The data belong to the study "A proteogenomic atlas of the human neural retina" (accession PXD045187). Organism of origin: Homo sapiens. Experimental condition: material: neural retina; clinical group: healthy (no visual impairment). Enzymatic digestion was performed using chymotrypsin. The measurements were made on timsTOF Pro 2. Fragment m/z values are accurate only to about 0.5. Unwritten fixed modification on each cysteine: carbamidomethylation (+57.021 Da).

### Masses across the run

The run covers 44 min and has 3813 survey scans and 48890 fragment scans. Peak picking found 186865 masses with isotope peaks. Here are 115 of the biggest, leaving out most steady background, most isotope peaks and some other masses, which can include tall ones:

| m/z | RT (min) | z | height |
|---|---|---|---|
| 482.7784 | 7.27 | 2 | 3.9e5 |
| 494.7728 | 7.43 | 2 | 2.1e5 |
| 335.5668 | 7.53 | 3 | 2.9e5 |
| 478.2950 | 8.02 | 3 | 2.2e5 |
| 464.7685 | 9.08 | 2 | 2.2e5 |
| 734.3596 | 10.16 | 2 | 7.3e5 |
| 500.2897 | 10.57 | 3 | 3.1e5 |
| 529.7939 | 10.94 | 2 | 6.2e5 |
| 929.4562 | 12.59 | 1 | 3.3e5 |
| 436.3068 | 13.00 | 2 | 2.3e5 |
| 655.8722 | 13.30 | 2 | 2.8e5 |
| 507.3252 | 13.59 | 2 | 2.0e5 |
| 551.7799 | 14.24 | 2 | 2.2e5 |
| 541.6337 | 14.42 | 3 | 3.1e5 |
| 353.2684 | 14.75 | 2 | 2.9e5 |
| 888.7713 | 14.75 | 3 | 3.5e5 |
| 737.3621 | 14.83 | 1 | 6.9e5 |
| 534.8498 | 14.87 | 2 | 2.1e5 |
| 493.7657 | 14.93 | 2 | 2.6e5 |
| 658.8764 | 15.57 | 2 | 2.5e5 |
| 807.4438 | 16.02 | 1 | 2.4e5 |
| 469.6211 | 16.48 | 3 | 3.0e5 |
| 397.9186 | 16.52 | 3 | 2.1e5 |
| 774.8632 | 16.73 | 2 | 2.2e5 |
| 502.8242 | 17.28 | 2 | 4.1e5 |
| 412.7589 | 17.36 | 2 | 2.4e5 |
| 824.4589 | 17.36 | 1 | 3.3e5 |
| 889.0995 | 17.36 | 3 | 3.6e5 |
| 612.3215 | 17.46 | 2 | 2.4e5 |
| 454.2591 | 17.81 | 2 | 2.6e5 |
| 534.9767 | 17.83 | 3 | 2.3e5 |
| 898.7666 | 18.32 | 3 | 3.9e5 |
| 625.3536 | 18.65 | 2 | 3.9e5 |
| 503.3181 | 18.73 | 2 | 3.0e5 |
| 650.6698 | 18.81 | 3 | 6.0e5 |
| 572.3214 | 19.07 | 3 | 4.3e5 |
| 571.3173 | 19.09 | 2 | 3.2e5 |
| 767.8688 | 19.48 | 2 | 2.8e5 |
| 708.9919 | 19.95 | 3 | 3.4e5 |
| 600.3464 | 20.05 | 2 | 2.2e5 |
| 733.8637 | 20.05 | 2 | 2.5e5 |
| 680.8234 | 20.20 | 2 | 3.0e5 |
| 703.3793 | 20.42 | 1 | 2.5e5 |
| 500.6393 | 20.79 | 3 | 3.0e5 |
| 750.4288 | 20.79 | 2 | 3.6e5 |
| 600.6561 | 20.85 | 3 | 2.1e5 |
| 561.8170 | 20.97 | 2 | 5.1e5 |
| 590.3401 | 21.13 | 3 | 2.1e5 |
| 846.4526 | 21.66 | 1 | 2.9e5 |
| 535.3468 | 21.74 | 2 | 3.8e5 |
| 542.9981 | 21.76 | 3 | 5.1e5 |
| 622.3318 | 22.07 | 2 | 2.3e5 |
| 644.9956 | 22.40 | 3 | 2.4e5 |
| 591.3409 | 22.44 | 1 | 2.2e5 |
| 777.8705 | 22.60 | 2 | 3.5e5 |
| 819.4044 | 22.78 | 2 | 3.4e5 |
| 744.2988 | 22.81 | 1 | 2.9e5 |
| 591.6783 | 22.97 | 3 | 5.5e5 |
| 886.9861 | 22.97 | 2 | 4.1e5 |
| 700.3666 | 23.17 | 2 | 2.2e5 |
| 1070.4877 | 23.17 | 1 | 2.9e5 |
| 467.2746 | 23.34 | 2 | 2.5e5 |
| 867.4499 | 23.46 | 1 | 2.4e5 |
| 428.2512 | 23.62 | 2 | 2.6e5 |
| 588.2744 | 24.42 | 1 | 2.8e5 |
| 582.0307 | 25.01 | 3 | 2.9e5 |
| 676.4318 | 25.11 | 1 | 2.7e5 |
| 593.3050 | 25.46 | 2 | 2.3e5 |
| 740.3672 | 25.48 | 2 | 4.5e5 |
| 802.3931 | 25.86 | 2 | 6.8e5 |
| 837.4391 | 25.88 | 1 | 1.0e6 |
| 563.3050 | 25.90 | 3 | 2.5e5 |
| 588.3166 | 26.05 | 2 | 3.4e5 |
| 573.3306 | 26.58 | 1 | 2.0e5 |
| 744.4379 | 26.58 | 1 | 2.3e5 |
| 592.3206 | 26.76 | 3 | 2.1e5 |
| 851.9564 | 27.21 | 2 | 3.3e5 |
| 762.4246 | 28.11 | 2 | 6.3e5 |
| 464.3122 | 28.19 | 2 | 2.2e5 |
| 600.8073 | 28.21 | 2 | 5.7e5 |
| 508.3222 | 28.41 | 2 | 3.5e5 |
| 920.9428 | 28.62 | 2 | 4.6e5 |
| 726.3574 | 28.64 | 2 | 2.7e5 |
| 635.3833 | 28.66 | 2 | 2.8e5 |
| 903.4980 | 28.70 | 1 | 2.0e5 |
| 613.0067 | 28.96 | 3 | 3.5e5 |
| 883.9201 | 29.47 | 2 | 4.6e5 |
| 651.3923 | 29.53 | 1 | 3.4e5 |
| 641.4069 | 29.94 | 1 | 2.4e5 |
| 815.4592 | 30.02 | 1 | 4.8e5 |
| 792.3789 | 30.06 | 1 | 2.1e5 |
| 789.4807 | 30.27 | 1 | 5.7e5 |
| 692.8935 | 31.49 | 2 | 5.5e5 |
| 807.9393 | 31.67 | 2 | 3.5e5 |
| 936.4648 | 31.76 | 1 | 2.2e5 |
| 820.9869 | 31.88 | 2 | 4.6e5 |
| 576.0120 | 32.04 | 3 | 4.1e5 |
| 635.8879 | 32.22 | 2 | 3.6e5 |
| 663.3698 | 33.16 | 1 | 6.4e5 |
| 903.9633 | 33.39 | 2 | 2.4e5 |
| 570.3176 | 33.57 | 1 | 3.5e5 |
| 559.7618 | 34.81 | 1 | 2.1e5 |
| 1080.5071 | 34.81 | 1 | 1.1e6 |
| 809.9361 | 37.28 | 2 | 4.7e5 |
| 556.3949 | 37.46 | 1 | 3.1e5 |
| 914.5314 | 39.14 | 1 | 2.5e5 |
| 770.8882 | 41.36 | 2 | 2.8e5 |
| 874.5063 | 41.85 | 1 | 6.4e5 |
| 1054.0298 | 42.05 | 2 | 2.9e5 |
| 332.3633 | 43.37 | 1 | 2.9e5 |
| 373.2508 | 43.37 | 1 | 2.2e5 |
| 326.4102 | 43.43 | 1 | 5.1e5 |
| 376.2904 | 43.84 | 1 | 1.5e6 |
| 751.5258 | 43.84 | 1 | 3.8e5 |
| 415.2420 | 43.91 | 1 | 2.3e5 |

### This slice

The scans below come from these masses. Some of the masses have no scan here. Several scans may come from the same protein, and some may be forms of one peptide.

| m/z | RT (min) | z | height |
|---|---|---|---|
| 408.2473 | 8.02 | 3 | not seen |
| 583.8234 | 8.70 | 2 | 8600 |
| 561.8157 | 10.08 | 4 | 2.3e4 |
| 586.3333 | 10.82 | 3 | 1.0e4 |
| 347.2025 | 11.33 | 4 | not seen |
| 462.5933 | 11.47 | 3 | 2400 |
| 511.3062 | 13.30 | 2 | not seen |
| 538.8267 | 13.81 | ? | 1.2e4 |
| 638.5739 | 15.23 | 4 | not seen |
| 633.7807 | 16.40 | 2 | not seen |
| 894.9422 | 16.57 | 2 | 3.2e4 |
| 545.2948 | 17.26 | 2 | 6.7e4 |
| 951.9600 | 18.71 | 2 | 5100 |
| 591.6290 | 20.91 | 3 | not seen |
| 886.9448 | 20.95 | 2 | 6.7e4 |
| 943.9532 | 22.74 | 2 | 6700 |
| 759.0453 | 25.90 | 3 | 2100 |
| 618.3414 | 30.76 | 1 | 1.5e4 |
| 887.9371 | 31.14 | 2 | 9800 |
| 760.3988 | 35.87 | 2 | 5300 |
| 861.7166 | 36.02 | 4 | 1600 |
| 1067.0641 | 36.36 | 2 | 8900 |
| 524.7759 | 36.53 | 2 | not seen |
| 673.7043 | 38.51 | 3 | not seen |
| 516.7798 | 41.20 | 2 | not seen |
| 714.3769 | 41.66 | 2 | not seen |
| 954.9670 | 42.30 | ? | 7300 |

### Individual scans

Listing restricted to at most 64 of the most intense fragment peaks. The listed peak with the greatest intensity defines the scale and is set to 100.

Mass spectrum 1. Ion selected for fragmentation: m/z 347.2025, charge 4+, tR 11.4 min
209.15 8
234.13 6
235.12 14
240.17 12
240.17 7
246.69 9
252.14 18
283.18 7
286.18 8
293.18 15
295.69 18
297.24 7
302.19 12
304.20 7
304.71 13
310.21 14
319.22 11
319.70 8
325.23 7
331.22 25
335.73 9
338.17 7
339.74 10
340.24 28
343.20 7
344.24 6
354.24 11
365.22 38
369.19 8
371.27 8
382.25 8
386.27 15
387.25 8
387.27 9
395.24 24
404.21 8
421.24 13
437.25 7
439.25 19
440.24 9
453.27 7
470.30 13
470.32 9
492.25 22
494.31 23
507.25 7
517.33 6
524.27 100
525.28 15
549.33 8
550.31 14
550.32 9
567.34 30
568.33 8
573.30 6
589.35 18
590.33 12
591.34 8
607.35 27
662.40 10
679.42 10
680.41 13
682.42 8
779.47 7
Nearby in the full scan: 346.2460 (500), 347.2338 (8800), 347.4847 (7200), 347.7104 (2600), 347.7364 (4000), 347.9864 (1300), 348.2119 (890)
First choice: HNLKNVIKEKY (secure, 99%)
From: Alpha-enolase (ENO1, P06733)
Fragment ions:
b2-H2O: 234.13
b2-NH3: 235.12
b2: 252.14
y2-NH3: 293.18
b5 2+: 304.20
y2: 310.21
b3: 365.22
y3-H2O: 421.24
y3: 439.25
y4-H2O: 549.33
y4-NH3: 550.31
y4: 567.34
y4 13C: 568.33
b5-H2O: 589.35
b5: 607.35
y5: 680.41
y6: 779.47

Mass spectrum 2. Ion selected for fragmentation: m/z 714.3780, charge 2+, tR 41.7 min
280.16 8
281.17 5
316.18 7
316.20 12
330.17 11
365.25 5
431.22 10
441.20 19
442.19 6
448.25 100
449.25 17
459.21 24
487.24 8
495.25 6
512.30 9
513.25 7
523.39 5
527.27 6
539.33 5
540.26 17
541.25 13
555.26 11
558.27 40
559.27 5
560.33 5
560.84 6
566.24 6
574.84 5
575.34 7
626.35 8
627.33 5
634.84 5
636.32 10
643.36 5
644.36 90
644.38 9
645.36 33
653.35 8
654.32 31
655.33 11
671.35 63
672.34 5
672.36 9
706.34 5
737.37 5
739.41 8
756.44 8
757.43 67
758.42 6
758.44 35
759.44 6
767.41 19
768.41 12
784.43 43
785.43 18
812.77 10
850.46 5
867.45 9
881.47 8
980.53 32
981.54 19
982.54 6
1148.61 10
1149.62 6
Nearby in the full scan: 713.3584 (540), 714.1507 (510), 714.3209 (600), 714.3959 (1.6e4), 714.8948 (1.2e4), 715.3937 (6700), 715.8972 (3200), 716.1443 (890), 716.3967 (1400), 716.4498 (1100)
First choice: AGNSDLILPVPAFN (favoured, 75%); alternatively AGNSEVILPVPAFN (outside chance, 15%)
Fragment ions for the leading candidate:
y2: 280.16
b4: 330.17
y4-NH3: 431.22
y4: 448.25
y4 13C: 449.25
b6-H2O: 540.26
b6: 558.27
b6 13C: 559.27
y6-H2O: 626.35
a7: 643.36
y6: 644.36
b7-H2O: 653.35
b7-NH3: 654.32
b7-NH3 13C: 655.33
b7: 671.35
b7 13C: 672.34
y7-H2O: 739.41
a8: 756.44
y7: 757.43
y7 13C: 758.42
b8-NH3: 767.41
b8-NH3 13C: 768.41
b8: 784.43
b8 13C: 785.43
b9: 881.47
b10: 980.53
b10 13C: 981.54
b12: 1148.61
b12 13C: 1149.62

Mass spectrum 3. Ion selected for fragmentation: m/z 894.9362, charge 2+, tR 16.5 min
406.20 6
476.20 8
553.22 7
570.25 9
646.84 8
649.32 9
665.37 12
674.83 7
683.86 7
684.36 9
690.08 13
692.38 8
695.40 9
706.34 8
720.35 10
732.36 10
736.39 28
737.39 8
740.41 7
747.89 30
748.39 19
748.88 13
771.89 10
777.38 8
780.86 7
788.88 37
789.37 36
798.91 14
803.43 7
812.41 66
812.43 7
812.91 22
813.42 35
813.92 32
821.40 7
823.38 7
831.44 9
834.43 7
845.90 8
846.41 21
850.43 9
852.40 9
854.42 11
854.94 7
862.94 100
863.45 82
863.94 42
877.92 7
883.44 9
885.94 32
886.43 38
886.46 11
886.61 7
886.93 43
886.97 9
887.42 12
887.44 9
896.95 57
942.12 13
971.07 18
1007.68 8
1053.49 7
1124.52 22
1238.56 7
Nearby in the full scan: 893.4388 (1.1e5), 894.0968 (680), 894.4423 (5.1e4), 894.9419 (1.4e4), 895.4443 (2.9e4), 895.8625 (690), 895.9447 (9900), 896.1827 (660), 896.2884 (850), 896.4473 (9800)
First choice: VINGGSHAGNKLAM[+15.9949]QEF (secure, 99%)
From: Alpha-enolase (ENO1, P06733) (or a close relative)
Fragment ions:
y3-NH3: 406.20
y4-NH3: 553.22
y4: 570.25
b7: 665.37
b8: 736.39
b8 13C: 737.39
b15 2+: 747.89
y15 2+: 788.88
b16 2+: 812.41
prec-H2O 2+: 886.43
y9: 1053.49
y10: 1124.52

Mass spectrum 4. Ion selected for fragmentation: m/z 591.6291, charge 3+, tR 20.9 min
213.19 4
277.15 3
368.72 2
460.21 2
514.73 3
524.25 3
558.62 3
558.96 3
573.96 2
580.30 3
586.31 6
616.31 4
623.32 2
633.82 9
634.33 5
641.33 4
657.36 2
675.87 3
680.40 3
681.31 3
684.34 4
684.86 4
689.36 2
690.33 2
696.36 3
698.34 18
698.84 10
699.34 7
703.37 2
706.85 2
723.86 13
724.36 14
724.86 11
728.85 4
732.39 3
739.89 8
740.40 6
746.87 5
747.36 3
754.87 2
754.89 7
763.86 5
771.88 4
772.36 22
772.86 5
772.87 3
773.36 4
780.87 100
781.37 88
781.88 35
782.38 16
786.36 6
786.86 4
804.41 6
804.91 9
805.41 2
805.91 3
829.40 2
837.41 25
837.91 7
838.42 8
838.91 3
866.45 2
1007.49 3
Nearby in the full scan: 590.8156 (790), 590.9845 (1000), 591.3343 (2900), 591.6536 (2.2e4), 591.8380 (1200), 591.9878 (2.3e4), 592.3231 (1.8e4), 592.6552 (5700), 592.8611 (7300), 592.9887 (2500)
Against scan 3, the neutral mass is about 15.99 Da lighter. Moved by the same mass, divided by the ion's charge: scan 3's b15 2+ to 739.89, b16 2+ to 804.41, y15 2+ to 780.87.
First choice: VINGGSHAGNKLAMQEF (secure, 99%)
From: Alpha-enolase (ENO1, P06733) (or a close relative)
Fragment ions:
b2: 213.19
y2-H2O: 277.15
b8 2+: 368.72
y11 2+: 623.32
b14 2+: 675.87
y14 2+: 723.86
b15 2+: 739.89
y15 2+: 780.87
b16 2+: 804.41
y16 2+: 837.41
y7: 866.45

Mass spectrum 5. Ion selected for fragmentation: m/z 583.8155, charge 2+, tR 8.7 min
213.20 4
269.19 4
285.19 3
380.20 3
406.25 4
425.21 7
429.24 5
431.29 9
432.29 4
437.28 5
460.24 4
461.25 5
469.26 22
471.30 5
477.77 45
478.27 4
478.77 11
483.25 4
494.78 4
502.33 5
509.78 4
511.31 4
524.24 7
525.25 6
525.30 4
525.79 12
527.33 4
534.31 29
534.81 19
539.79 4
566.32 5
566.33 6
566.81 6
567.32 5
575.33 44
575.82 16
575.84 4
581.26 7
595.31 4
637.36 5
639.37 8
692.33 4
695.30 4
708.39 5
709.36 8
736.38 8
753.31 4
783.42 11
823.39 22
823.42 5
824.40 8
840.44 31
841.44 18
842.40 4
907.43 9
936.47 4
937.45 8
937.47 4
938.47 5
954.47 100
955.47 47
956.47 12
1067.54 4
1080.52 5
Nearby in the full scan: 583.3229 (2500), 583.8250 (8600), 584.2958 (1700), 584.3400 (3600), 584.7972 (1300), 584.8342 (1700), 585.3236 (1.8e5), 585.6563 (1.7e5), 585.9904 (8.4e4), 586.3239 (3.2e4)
Relative to scan 4, the neutral mass is about 606.25 Da lighter. Shared peaks include that scan's b2. Shifted by that mass, divided by the ion's charge: scan 4's y15 2+ to 477.77 (y10 2+ here), y16 2+ to 534.31 (y11 2+ here).
First choice: VINGGSHAGNKL (secure, 99%)
From: Alpha-enolase (ENO1, P06733) (or a close relative)
Fragment ions:
b2: 213.20
y4: 431.29
y10 2+: 477.77
y5: 502.33
b6-NH3: 511.31
y11 2+: 534.31
a7: 637.36
y6: 639.37
y7-NH3: 709.36
b8: 736.38
y8: 783.42
y9-NH3: 823.39
y9: 840.44
y9 13C: 841.44
b10: 907.43
y10-H2O: 936.47
y10-NH3: 937.45
y10: 954.47
y10 13C: 955.47
y11: 1067.54

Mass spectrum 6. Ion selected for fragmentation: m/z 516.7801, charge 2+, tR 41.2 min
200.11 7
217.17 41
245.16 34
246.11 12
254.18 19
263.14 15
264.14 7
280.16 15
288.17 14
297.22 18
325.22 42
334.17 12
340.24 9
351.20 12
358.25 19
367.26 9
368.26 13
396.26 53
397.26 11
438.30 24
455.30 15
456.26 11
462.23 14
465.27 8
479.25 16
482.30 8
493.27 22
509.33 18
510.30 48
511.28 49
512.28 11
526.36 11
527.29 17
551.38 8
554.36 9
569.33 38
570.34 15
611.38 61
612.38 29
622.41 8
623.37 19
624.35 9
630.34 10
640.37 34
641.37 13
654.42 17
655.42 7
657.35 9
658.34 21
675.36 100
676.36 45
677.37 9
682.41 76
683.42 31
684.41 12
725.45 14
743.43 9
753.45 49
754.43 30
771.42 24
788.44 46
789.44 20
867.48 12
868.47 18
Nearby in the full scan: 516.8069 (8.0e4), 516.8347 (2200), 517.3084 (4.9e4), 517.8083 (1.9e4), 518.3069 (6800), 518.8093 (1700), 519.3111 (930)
First choice: MILPVGAANF (secure, 99%)
From: Alpha-enolase (ENO1, P06733)
Fragment ions:
a2: 217.17
b2: 245.16
y2-NH3: 263.14
y2: 280.16
y3-NH3: 334.17
b3-H2O: 340.24
y3: 351.20
b3: 358.25
b4: 455.30
y5-NH3: 462.23
y5: 479.25
a5: 526.36
b5: 554.36
b6: 611.38
b6 13C: 612.38
a7: 654.42
y7-NH3: 658.34
y7: 675.36
y7 13C: 676.36
b7: 682.41
b7 13C: 683.42
b8: 753.45
b8 13C: 754.43
y8-NH3: 771.42
y8: 788.44
y8 13C: 789.44
b9: 867.48

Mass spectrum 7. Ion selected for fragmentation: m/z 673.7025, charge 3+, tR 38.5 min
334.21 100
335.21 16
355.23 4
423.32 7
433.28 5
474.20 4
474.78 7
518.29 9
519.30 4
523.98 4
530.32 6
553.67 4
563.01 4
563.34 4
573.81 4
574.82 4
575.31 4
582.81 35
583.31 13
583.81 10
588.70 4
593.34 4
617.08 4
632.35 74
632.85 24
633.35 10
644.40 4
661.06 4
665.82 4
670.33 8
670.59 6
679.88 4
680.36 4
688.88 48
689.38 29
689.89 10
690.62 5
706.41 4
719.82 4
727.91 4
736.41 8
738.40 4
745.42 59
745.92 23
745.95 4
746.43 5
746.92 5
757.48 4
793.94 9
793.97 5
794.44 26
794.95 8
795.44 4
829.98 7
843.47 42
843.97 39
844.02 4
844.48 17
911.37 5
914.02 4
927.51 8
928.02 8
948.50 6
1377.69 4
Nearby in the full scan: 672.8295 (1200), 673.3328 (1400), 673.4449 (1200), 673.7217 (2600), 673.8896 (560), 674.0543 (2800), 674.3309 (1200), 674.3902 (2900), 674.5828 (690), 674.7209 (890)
First choice: RHIADLAGNSEVILPVPAF (secure, 99%)
From: Alpha-enolase (ENO1, P06733)
Fragment ions:
y3: 334.21
y4: 433.28
b9 2+: 474.78
b10 2+: 518.29
y5: 530.32
b5-H2O: 575.31
b11 2+: 582.81
b5: 593.34
b12 2+: 632.35
b13 2+: 688.88
b6: 706.41
b14-H2O 2+: 736.41
b14 2+: 745.42
b15 2+: 793.94
b16 2+: 843.47
b18 2+: 927.51
b9: 948.50

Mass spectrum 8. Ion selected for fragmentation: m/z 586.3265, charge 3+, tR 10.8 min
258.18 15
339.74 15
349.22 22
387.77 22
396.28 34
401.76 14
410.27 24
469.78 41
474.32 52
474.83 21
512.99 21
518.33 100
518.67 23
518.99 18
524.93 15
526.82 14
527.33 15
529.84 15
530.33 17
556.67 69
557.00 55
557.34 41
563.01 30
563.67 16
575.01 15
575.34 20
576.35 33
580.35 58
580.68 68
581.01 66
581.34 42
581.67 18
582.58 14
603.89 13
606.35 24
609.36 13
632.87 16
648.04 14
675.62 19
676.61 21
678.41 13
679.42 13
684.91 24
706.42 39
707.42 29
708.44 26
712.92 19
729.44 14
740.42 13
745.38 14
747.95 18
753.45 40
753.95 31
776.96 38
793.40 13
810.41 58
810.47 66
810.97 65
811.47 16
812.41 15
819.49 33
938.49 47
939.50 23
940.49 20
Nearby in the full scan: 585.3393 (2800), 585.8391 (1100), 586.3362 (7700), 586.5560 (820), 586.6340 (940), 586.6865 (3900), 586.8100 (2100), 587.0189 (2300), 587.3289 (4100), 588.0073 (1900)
First choice: HNLKNVIKEKYGKDA (secure, 99%)
From: Alpha-enolase (ENO1, P06733)
Fragment ions:
b7 2+: 410.27
y8 2+: 469.78
b8 2+: 474.32
b9-H2O 2+: 529.84
b14 3+: 556.67
prec-H2O 3+: 580.68
y11 2+: 632.87
a6: 678.41
b6: 706.42
b12 2+: 712.92
y13 2+: 753.45
b13 2+: 776.96
y7-NH3: 793.40
y7: 810.41
b7: 819.49
y8: 938.49
y8 13C: 939.50

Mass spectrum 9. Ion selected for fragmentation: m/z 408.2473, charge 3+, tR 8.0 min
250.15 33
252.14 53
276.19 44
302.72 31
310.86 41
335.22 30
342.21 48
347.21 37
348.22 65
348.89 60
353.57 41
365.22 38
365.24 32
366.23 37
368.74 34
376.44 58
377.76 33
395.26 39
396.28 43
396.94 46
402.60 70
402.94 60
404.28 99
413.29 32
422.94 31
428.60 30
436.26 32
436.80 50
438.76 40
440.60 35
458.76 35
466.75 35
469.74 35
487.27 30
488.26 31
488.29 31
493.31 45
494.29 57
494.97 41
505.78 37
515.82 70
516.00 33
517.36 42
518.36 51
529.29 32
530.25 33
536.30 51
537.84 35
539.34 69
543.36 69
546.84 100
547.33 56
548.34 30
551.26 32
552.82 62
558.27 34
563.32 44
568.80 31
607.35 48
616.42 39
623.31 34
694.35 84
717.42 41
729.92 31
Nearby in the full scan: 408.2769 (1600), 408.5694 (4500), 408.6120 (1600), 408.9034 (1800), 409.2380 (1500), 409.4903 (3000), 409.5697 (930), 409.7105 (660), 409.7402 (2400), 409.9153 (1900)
Compared with scan 1, this peptide measures about 163.06 Da lighter. Shared peaks include that scan's b2, b3 and b5. Moved by the same mass: scan 1's y3 to 276.19 (y2 here), y4 to 404.28 (y3 here), y5 to 517.36 (y4 here), y6 to 616.42 (y5 here).
First choice: HNLKNVIKEK (secure, 99%)
From: Alpha-enolase (ENO1, P06733)
Fragment ions:
b2: 252.14
y2: 276.19
b3: 365.22
y3: 404.28
b4: 493.31
y4: 517.36
y9 2+: 543.36
b5: 607.35
y5: 616.42

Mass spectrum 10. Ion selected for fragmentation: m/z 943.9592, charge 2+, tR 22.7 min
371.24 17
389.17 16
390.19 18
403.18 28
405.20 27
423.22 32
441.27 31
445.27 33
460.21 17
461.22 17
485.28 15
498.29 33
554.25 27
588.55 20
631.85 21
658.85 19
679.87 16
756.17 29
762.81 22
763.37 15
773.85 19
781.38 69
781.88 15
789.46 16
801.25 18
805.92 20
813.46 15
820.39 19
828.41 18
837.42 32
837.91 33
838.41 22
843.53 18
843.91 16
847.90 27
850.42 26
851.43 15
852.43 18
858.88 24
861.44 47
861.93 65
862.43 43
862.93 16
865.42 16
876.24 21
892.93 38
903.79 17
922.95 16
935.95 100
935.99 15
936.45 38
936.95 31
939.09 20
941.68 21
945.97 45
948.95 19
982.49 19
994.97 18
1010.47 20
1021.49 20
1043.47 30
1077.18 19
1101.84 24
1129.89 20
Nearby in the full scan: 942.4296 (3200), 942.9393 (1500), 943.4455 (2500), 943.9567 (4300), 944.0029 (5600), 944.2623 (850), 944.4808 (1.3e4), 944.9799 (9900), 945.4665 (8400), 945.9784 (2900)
First choice: NVINGGSHAGNKLAMQEF (secure, 99%)
From: Alpha-enolase (ENO1, P06733) (or a close relative)
Fragment ions:
y3-H2O: 405.20
y3: 423.22
b4: 441.27
b5: 498.29
y4: 554.25
y16 2+: 837.42
b9: 850.42
b9 13C: 851.43
b17 2+: 861.44
b11: 1021.49

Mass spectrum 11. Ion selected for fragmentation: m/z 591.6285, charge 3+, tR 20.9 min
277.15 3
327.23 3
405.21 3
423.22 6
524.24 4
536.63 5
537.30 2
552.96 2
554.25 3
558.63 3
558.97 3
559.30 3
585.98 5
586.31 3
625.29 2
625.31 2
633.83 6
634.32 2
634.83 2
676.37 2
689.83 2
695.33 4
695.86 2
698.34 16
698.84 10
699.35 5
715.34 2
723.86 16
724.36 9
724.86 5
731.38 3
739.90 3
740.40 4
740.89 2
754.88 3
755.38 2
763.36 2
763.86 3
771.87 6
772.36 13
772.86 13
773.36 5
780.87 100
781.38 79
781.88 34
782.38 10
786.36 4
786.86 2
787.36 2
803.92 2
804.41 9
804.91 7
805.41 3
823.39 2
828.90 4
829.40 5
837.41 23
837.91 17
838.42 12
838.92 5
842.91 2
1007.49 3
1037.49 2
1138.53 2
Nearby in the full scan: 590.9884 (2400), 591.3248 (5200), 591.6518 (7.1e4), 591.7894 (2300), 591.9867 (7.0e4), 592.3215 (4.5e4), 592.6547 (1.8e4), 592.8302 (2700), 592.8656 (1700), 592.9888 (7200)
The same precursor as scan 4 and at about the same time. Recurring here: that scan's b15 2+, b16 2+, y14 2+, y15 2+ and y16 2+.
First choice: VINGGSHAGNKLAMQEF (secure, 99%)
From: Alpha-enolase (ENO1, P06733) (or a close relative)
Fragment ions:
y2-H2O: 277.15
b3: 327.23
y3-H2O: 405.21
y4: 554.25
y5: 625.31
y13 2+: 695.33
y14 2+: 723.86
b15 2+: 739.90
y15 2+: 780.87
b16 2+: 804.41
y16 2+: 837.41
y9: 1037.49

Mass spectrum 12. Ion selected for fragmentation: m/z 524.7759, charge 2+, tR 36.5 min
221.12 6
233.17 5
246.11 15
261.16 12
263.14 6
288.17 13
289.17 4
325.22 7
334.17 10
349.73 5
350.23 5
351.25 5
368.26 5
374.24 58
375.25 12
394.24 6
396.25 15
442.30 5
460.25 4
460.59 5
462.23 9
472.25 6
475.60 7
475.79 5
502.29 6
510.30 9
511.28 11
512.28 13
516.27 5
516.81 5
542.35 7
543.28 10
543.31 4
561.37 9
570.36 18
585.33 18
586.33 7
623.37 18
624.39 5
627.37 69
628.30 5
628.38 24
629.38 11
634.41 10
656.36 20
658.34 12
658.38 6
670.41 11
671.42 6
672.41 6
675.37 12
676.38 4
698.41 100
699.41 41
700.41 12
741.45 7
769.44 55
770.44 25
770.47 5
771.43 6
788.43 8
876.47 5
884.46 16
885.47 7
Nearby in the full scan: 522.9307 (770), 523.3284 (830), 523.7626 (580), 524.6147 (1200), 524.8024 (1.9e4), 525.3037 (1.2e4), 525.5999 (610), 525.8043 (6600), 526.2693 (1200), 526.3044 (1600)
Against scan 6, the neutral mass is about 15.99 Da heavier. The peaks in common include scan 6's y7 and y8. Moved by the same mass: that scan's b2 to 261.16, b3 to 374.24, b5 to 570.36, b6 to 627.37, b7 to 698.41.
First choice: M[+15.9949]ILPVGAANF (secure, 99%)
From: Alpha-enolase (ENO1, P06733)
Fragment ions:
a2: 233.17
b2: 261.16
y2-NH3: 263.14
y3-NH3: 334.17
b3: 374.24
b3 13C: 375.25
y5-NH3: 462.23
a5: 542.35
b5: 570.36
b6: 627.37
b6 13C: 628.30
y7-NH3: 658.34
a7: 670.41
y7: 675.37
y7 13C: 676.38
b7: 698.41
b7 13C: 699.41
a8: 741.45
b8: 769.44
b8 13C: 770.44
y8: 788.43
y9-NH3: 884.46
y9-NH3 13C: 885.47

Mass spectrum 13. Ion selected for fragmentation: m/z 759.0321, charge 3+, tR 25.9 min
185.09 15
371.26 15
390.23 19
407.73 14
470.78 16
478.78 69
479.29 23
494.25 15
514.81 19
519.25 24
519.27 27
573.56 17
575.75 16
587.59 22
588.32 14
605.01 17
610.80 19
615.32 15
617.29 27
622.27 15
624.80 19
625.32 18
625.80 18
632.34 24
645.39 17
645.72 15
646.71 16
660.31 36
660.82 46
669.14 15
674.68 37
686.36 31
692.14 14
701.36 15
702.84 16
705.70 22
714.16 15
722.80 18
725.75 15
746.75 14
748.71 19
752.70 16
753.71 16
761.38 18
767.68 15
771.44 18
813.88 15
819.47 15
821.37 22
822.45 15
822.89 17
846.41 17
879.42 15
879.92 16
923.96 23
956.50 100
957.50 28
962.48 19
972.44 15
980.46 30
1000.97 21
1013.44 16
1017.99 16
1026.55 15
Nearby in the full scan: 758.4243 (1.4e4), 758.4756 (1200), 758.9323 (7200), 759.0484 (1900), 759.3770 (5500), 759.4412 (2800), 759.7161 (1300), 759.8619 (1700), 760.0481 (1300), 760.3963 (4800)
First choice: GKDATNVGDEGGFAPNILENKE (probable, 90%)
From: Alpha-enolase (ENO1, P06733)
Fragment ions:
y3: 390.23
y8 2+: 478.78
b10 2+: 494.25
y4: 519.27
y5-NH3: 615.32
b13 2+: 624.80
y5: 632.34
b14 2+: 660.31
b7: 686.36
b18 2+: 879.42
y8: 956.50
y8 13C: 957.50
b20 2+: 1000.97

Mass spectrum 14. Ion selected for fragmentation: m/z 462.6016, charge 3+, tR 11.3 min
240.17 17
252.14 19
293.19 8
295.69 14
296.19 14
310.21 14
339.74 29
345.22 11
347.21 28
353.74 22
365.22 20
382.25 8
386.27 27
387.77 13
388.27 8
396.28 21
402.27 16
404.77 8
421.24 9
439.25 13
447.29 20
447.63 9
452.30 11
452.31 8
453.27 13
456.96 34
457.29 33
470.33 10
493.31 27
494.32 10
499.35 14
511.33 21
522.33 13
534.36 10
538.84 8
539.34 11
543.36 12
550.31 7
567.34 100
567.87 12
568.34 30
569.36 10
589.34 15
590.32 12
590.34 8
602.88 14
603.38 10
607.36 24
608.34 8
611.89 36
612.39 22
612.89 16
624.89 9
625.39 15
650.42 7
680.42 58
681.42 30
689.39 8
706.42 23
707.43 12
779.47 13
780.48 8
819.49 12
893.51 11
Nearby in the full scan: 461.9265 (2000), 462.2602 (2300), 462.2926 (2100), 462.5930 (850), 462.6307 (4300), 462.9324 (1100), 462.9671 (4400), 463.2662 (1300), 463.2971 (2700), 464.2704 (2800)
The same neutral mass as scan 1, at another charge and at about the same time. The peaks in common include scan 1's b2, b3, b5, y2, y3, y4, y5 and y6.
First choice: HNLKNVIKEKY (secure, 99%)
From: Alpha-enolase (ENO1, P06733)
Fragment ions:
b2: 252.14
y2-NH3: 293.19
y2: 310.21
b3-H2O: 347.21
b6 2+: 353.74
b3: 365.22
y3-H2O: 421.24
y3: 439.25
y7 2+: 447.29
prec-H2O 3+: 456.96
b4: 493.31
b4 13C: 494.32
y8 2+: 511.33
b9 2+: 538.84
y4-NH3: 550.31
y4: 567.34
y9 2+: 567.87
b5-H2O: 589.34
b10 2+: 602.88
b5: 607.36
b5 13C: 608.34
y10 2+: 624.89
y5: 680.42
y5 13C: 681.42
b6-NH3: 689.39
b6: 706.42
b6 13C: 707.43
y6: 779.47
y6 13C: 780.48
b7: 819.49
y7: 893.51

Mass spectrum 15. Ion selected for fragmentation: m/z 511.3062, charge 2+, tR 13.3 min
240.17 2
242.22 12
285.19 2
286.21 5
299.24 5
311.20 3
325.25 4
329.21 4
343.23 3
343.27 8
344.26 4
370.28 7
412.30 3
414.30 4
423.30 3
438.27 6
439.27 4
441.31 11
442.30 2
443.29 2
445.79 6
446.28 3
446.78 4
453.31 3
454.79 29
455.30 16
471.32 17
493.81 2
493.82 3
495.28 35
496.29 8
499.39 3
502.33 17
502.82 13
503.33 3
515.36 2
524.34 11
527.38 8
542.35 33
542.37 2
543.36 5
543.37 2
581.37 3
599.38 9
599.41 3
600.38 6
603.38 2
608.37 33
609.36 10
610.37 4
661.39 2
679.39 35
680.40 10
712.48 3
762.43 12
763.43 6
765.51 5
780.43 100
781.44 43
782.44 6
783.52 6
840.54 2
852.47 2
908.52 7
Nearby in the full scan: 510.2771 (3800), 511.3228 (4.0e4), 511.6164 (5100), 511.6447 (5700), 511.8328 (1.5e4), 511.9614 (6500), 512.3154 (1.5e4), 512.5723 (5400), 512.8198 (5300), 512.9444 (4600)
First choice: LKTAIGKAGY (secure, 99%)
From: Alpha-enolase (ENO1, P06733)
Fragment ions:
b2: 242.22
b3-H2O: 325.25
b3: 343.27
b4: 414.30
y4: 438.27
y9 2+: 454.79
y5: 495.28
y5 13C: 496.29
a5: 499.39
prec-H2O 2+: 502.33
b5: 527.38
y6: 608.37
y6 13C: 609.36
y7-H2O: 661.39
y7: 679.39
y7 13C: 680.40
b7: 712.48
y8-H2O: 762.43
b8-H2O: 765.51
y8: 780.43
y8 13C: 781.44
b9: 840.54
y9: 908.52

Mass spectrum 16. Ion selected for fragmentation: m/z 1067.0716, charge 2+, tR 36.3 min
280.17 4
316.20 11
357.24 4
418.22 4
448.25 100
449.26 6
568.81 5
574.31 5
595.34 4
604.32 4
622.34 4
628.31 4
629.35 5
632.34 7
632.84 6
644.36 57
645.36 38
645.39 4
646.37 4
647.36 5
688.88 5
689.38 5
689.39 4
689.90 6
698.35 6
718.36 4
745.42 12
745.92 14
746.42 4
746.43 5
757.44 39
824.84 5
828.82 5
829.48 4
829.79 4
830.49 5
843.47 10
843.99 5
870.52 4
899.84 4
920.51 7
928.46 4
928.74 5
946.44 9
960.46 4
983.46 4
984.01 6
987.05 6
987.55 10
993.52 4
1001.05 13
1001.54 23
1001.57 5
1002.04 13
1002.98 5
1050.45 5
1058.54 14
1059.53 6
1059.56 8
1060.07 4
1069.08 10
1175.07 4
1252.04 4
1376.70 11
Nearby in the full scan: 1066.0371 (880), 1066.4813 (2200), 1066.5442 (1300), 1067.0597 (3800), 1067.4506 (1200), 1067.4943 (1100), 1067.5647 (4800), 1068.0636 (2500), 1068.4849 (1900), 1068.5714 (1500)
Against scan 7, this peptide measures about 114.04 Da heavier. Shared peaks include scan 7's b14 2+ and b16 2+. Moved by the same mass: scan 7's y3 to 448.25 (y4 here), y5 to 644.36 (y6 here).
First choice: RHIADLAGNSEVILPVPAFN (probable, 90%)
From: Alpha-enolase (ENO1, P06733)
Fragment ions:
y2: 280.17
y4: 448.25
y4 13C: 449.26
y6: 644.36
b6-NH3: 689.38
b14 2+: 745.42
y7: 757.44
b16 2+: 843.47
y8: 870.52
a9: 920.51
b19 2+: 1001.54
b13: 1376.70

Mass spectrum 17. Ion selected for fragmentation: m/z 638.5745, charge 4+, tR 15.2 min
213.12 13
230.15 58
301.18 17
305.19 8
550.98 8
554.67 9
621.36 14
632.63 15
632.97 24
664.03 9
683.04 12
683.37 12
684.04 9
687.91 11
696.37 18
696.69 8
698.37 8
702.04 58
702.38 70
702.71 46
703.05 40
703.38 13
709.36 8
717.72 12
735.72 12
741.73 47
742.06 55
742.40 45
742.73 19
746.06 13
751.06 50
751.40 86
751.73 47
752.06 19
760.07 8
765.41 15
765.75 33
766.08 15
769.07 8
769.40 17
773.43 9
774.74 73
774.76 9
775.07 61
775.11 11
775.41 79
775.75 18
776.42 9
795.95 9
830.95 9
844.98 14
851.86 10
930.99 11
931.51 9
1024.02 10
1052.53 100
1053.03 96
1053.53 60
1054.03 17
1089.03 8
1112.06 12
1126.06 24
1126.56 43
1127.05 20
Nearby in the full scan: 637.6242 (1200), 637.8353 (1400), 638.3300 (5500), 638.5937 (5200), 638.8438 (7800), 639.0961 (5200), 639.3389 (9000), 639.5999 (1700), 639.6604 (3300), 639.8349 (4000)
First choice: KNVIKEKYGKDATNVGDEGGFAPN (probable, 90%)
From: Alpha-enolase (ENO1, P06733)
Fragment ions:
y2-NH3: 213.12
y2: 230.15
y3: 301.18
b19 3+: 683.37
b12 2+: 687.91
b20 3+: 702.38
b21 3+: 751.40
y16 2+: 775.07
b15 2+: 844.98
b17 2+: 930.99
b19 2+: 1024.02
b20 2+: 1052.53
b21 2+: 1126.56

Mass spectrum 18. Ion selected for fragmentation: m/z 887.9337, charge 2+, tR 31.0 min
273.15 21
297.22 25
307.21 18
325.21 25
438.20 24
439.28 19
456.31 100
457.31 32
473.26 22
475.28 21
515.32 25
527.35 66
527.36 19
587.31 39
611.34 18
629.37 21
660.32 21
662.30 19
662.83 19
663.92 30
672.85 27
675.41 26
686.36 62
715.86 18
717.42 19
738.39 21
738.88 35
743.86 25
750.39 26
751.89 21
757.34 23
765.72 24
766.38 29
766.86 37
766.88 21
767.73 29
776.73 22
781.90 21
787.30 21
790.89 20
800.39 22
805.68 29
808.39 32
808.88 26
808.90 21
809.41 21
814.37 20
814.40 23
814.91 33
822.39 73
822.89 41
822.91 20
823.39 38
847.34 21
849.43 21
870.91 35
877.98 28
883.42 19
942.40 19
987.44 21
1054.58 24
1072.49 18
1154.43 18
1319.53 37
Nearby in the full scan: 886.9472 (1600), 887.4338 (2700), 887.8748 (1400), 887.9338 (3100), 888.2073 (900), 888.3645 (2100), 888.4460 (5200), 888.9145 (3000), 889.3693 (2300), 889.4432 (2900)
First choice: GKDATNVGDEGGFAPNIL (secure, 99%)
From: Alpha-enolase (ENO1, P06733) (or a close relative)
Fragment ions:
a3: 273.15
y4-H2O: 438.20
y4: 456.31
y4 13C: 457.31
b5: 473.26
y5: 527.35
b6: 587.31
b7: 686.36
b17 2+: 822.39
b10: 987.44
y11-NH3: 1072.49
b14: 1319.53

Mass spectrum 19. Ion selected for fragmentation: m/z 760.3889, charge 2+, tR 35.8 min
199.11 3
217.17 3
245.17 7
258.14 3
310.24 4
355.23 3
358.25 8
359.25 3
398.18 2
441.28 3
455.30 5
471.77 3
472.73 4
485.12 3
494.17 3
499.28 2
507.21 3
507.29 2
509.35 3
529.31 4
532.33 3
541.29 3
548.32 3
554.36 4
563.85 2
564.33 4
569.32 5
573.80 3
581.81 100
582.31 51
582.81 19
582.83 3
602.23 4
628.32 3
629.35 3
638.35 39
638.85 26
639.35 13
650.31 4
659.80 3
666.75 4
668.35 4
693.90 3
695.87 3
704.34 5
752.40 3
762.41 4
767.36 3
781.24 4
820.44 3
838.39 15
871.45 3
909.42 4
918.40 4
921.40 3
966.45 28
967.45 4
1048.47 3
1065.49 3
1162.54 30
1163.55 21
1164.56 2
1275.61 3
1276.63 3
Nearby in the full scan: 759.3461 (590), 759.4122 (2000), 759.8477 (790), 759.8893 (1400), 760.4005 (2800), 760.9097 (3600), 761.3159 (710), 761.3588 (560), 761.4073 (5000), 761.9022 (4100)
Relative to scan 6, the neutral mass is about 487.22 Da heavier. Recurring here: scan 6's b2, b3, b4 and b5. Moved by the same mass: scan 6's y2 to 767.36 (y6 here), y3 to 838.39 (y7 here), y5 to 966.45 (y9 here), y7 to 1162.54 (y11 here), y8 to 1275.61 (y12 here).
First choice: MILPVGAANFREAM (secure, 99%)
From: Alpha-enolase (ENO1, P06733)
Fragment ions:
a2: 217.17
b2: 245.17
b3: 358.25
b4: 455.30
b5: 554.36
y11 2+: 581.81
y12 2+: 638.35
y6: 767.36
y7-H2O: 820.44
y7: 838.39
y8: 909.42
y9: 966.45
y9 13C: 967.45
y10-NH3: 1048.47
y10: 1065.49
y11: 1162.54
y11 13C: 1163.55
y12: 1275.61

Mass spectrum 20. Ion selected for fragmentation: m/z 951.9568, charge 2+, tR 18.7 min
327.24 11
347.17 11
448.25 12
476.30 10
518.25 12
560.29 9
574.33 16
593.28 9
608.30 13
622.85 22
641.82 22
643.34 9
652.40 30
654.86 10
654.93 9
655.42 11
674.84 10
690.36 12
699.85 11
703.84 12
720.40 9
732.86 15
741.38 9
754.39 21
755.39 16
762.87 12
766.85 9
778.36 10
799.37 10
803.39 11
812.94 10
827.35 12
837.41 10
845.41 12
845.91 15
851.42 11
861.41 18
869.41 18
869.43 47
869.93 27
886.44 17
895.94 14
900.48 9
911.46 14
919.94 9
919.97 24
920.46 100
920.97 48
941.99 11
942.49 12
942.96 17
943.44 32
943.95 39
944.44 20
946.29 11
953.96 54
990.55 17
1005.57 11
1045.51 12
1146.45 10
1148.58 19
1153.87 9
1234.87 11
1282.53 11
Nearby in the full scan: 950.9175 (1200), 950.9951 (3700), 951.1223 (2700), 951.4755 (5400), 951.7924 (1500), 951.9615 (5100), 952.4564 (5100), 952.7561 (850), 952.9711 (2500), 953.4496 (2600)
First choice: NVINGGSHAGNKLAM[+15.9949]QEF (probable, 90%)
From: Alpha-enolase (ENO1, P06733) (or a close relative)
Fragment ions:
b3: 327.24
y12 2+: 674.84
y6: 754.39
y16 2+: 845.41
b17 2+: 869.43
prec-H2O 2+: 943.44

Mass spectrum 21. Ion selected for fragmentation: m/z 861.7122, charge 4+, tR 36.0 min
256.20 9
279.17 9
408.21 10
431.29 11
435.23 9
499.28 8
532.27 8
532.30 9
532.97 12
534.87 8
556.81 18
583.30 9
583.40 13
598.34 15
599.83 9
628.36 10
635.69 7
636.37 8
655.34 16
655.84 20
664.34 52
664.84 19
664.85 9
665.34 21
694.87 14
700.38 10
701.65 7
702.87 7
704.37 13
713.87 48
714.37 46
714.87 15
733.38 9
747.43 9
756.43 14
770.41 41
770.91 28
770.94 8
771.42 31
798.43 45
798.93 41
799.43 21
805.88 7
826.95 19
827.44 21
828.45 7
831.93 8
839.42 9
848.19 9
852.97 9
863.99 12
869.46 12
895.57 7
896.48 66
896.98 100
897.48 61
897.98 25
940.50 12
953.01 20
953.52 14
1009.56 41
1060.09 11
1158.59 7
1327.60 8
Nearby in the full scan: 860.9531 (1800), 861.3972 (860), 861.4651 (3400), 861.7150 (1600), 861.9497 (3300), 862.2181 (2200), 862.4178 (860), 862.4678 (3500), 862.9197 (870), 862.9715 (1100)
First choice: YRHIADLAGNSEVILPVPAFNVINGGSHAGNKL (probable, 90%)
From: Alpha-enolase (ENO1, P06733)
Fragment ions:
y4: 431.29
b7 2+: 435.23
b9 2+: 499.28
y16 3+: 532.97
y18 3+: 598.34
b11 2+: 599.83
y19 3+: 635.69
b12 2+: 664.34
b13 2+: 713.87
b6: 756.43
b14 2+: 770.41
y16 2+: 798.43
b15 2+: 826.95
y17 2+: 848.19
b7: 869.46
y18 2+: 896.48
b8: 940.50
y19 2+: 953.01
b12: 1327.60

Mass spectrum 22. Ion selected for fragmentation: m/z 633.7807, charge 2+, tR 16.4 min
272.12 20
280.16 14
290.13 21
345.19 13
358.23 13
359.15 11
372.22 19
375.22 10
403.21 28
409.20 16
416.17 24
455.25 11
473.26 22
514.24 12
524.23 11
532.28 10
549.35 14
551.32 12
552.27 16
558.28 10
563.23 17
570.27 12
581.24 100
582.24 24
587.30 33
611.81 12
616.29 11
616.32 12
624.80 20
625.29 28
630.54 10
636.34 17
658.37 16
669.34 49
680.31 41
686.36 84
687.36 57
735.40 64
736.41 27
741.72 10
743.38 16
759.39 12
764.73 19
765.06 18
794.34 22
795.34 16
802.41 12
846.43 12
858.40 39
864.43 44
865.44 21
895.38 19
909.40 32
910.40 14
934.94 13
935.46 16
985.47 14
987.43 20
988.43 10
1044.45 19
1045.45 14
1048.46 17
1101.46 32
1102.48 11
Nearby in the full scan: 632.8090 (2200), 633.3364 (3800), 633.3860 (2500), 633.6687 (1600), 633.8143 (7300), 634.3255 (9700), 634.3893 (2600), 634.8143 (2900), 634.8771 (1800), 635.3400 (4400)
Against scan 18, the neutral mass is about 508.31 Da lighter. The peaks in common include that scan's b5, b6, b7 and b10.
First choice: GKDATNVGDEGGF (secure, 99%)
From: Alpha-enolase (ENO1, P06733) (or a close relative)
Fragment ions:
y3: 280.16
b4: 372.22
y4: 409.20
b5-H2O: 455.25
b5: 473.26
y5: 524.23
y6-H2O: 563.23
b6-NH3: 570.27
y6: 581.24
y6 13C: 582.24
b6: 587.30
prec-H2O 2+: 624.80
a7: 658.37
b7-NH3: 669.34
y7: 680.31
b7: 686.36
b8: 743.38
y8: 794.34
b9: 858.40
y9: 895.38
b10: 987.43
b10 13C: 988.43
b11: 1044.45
b11 13C: 1045.45
b12: 1101.46
b12 13C: 1102.48

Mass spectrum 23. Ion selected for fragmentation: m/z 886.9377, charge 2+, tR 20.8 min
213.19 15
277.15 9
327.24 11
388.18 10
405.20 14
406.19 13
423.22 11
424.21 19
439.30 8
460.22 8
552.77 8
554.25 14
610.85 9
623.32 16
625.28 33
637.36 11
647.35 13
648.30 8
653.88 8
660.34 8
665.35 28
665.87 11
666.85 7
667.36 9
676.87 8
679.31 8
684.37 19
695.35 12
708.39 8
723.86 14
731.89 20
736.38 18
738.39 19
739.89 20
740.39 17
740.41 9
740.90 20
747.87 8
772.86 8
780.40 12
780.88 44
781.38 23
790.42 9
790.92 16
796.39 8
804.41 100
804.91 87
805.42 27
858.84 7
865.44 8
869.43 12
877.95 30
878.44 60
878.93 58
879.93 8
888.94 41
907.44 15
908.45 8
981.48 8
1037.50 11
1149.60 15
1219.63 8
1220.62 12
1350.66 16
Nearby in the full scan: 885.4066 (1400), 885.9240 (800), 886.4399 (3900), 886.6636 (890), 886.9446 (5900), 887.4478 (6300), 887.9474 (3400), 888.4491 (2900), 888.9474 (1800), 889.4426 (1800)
Same neutral mass as scan 11, in a different charge state and at about the same time. The peaks in common include scan 11's b15 2+, b16 2+, y4, y5, y9, y13 2+, y14 2+ and y15 2+.
First choice: VINGGSHAGNKLAMQEF (secure, 99%)
From: Alpha-enolase (ENO1, P06733) (or a close relative)
Fragment ions:
b2: 213.19
y2-H2O: 277.15
b3: 327.24
y3-H2O: 405.20
y3 or b5-H2O: 423.22
b5-NH3: 424.21
y4: 554.25
y11 2+: 623.32
y5: 625.28
a7: 637.36
b7-H2O: 647.35
b7: 665.35
y13 2+: 695.35
a8: 708.39
y14 2+: 723.86
b8: 736.38
y6: 738.39
b15 2+: 739.89
y15 2+: 780.88
b16 2+: 804.41
prec-H2O 2+: 878.44
b10: 907.44
b10 13C: 908.45
y9: 1037.50
b13: 1219.63
b14: 1350.66

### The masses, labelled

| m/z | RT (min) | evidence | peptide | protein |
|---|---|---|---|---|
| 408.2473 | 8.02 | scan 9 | HNLKNVIKEK | ENO1 |
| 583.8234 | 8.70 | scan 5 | VINGGSHAGNKL | ENO1 (or a close relative) |
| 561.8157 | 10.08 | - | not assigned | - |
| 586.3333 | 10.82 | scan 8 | HNLKNVIKEKYGKDA | ENO1 |
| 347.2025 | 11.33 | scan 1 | HNLKNVIKEKY | ENO1 |
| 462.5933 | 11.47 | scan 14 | HNLKNVIKEKY | ENO1 |
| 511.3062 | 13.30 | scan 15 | LKTAIGKAGY | ENO1 |
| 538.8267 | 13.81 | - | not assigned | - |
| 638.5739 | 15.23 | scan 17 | KNVIKEKYGKDATNVGDEGGFAPN | ENO1 |
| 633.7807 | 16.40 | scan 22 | GKDATNVGDEGGF | ENO1 (or a close relative) |
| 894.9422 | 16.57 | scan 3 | VINGGSHAGNKLAM[+15.9949]QEF | ENO1 (or a close relative) |
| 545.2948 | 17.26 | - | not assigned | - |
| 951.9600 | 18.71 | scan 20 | NVINGGSHAGNKLAM[+15.9949]QEF | ENO1 (or a close relative) |
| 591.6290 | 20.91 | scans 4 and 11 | VINGGSHAGNKLAMQEF | ENO1 (or a close relative) |
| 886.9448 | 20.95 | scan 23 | VINGGSHAGNKLAMQEF | ENO1 (or a close relative) |
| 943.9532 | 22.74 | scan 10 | NVINGGSHAGNKLAMQEF | ENO1 (or a close relative) |
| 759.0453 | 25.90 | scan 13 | GKDATNVGDEGGFAPNILENKE | ENO1 |
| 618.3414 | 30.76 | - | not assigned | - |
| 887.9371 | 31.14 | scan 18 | GKDATNVGDEGGFAPNIL | ENO1 (or a close relative) |
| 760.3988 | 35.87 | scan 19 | MILPVGAANFREAM | ENO1 |
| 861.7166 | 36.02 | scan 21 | YRHIADLAGNSEVILPVPAFNVINGGSHAGNKL | ENO1 |
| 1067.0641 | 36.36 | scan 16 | RHIADLAGNSEVILPVPAFN | ENO1 |
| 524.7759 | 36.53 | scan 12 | M[+15.9949]ILPVGAANF | ENO1 |
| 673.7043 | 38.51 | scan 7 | RHIADLAGNSEVILPVPAF | ENO1 |
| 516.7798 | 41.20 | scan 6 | MILPVGAANF | ENO1 |
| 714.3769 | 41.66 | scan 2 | AGNSDLILPVPAFN (uncertain) | - |
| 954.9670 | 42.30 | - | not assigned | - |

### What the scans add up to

- Scans 1, 3, 4, 5, 6, 7, 8, 9, 10, 11, 12, 13, 14, 15, 16, 17, 18, 19, 20, 21, 22 and 23: 16 peptides of Alpha-enolase (ENO1, P06733). These scans cover residues 131-182, 190-222 and 227-236 of its 434 residues. 5 of the peptides could also come from a close relative.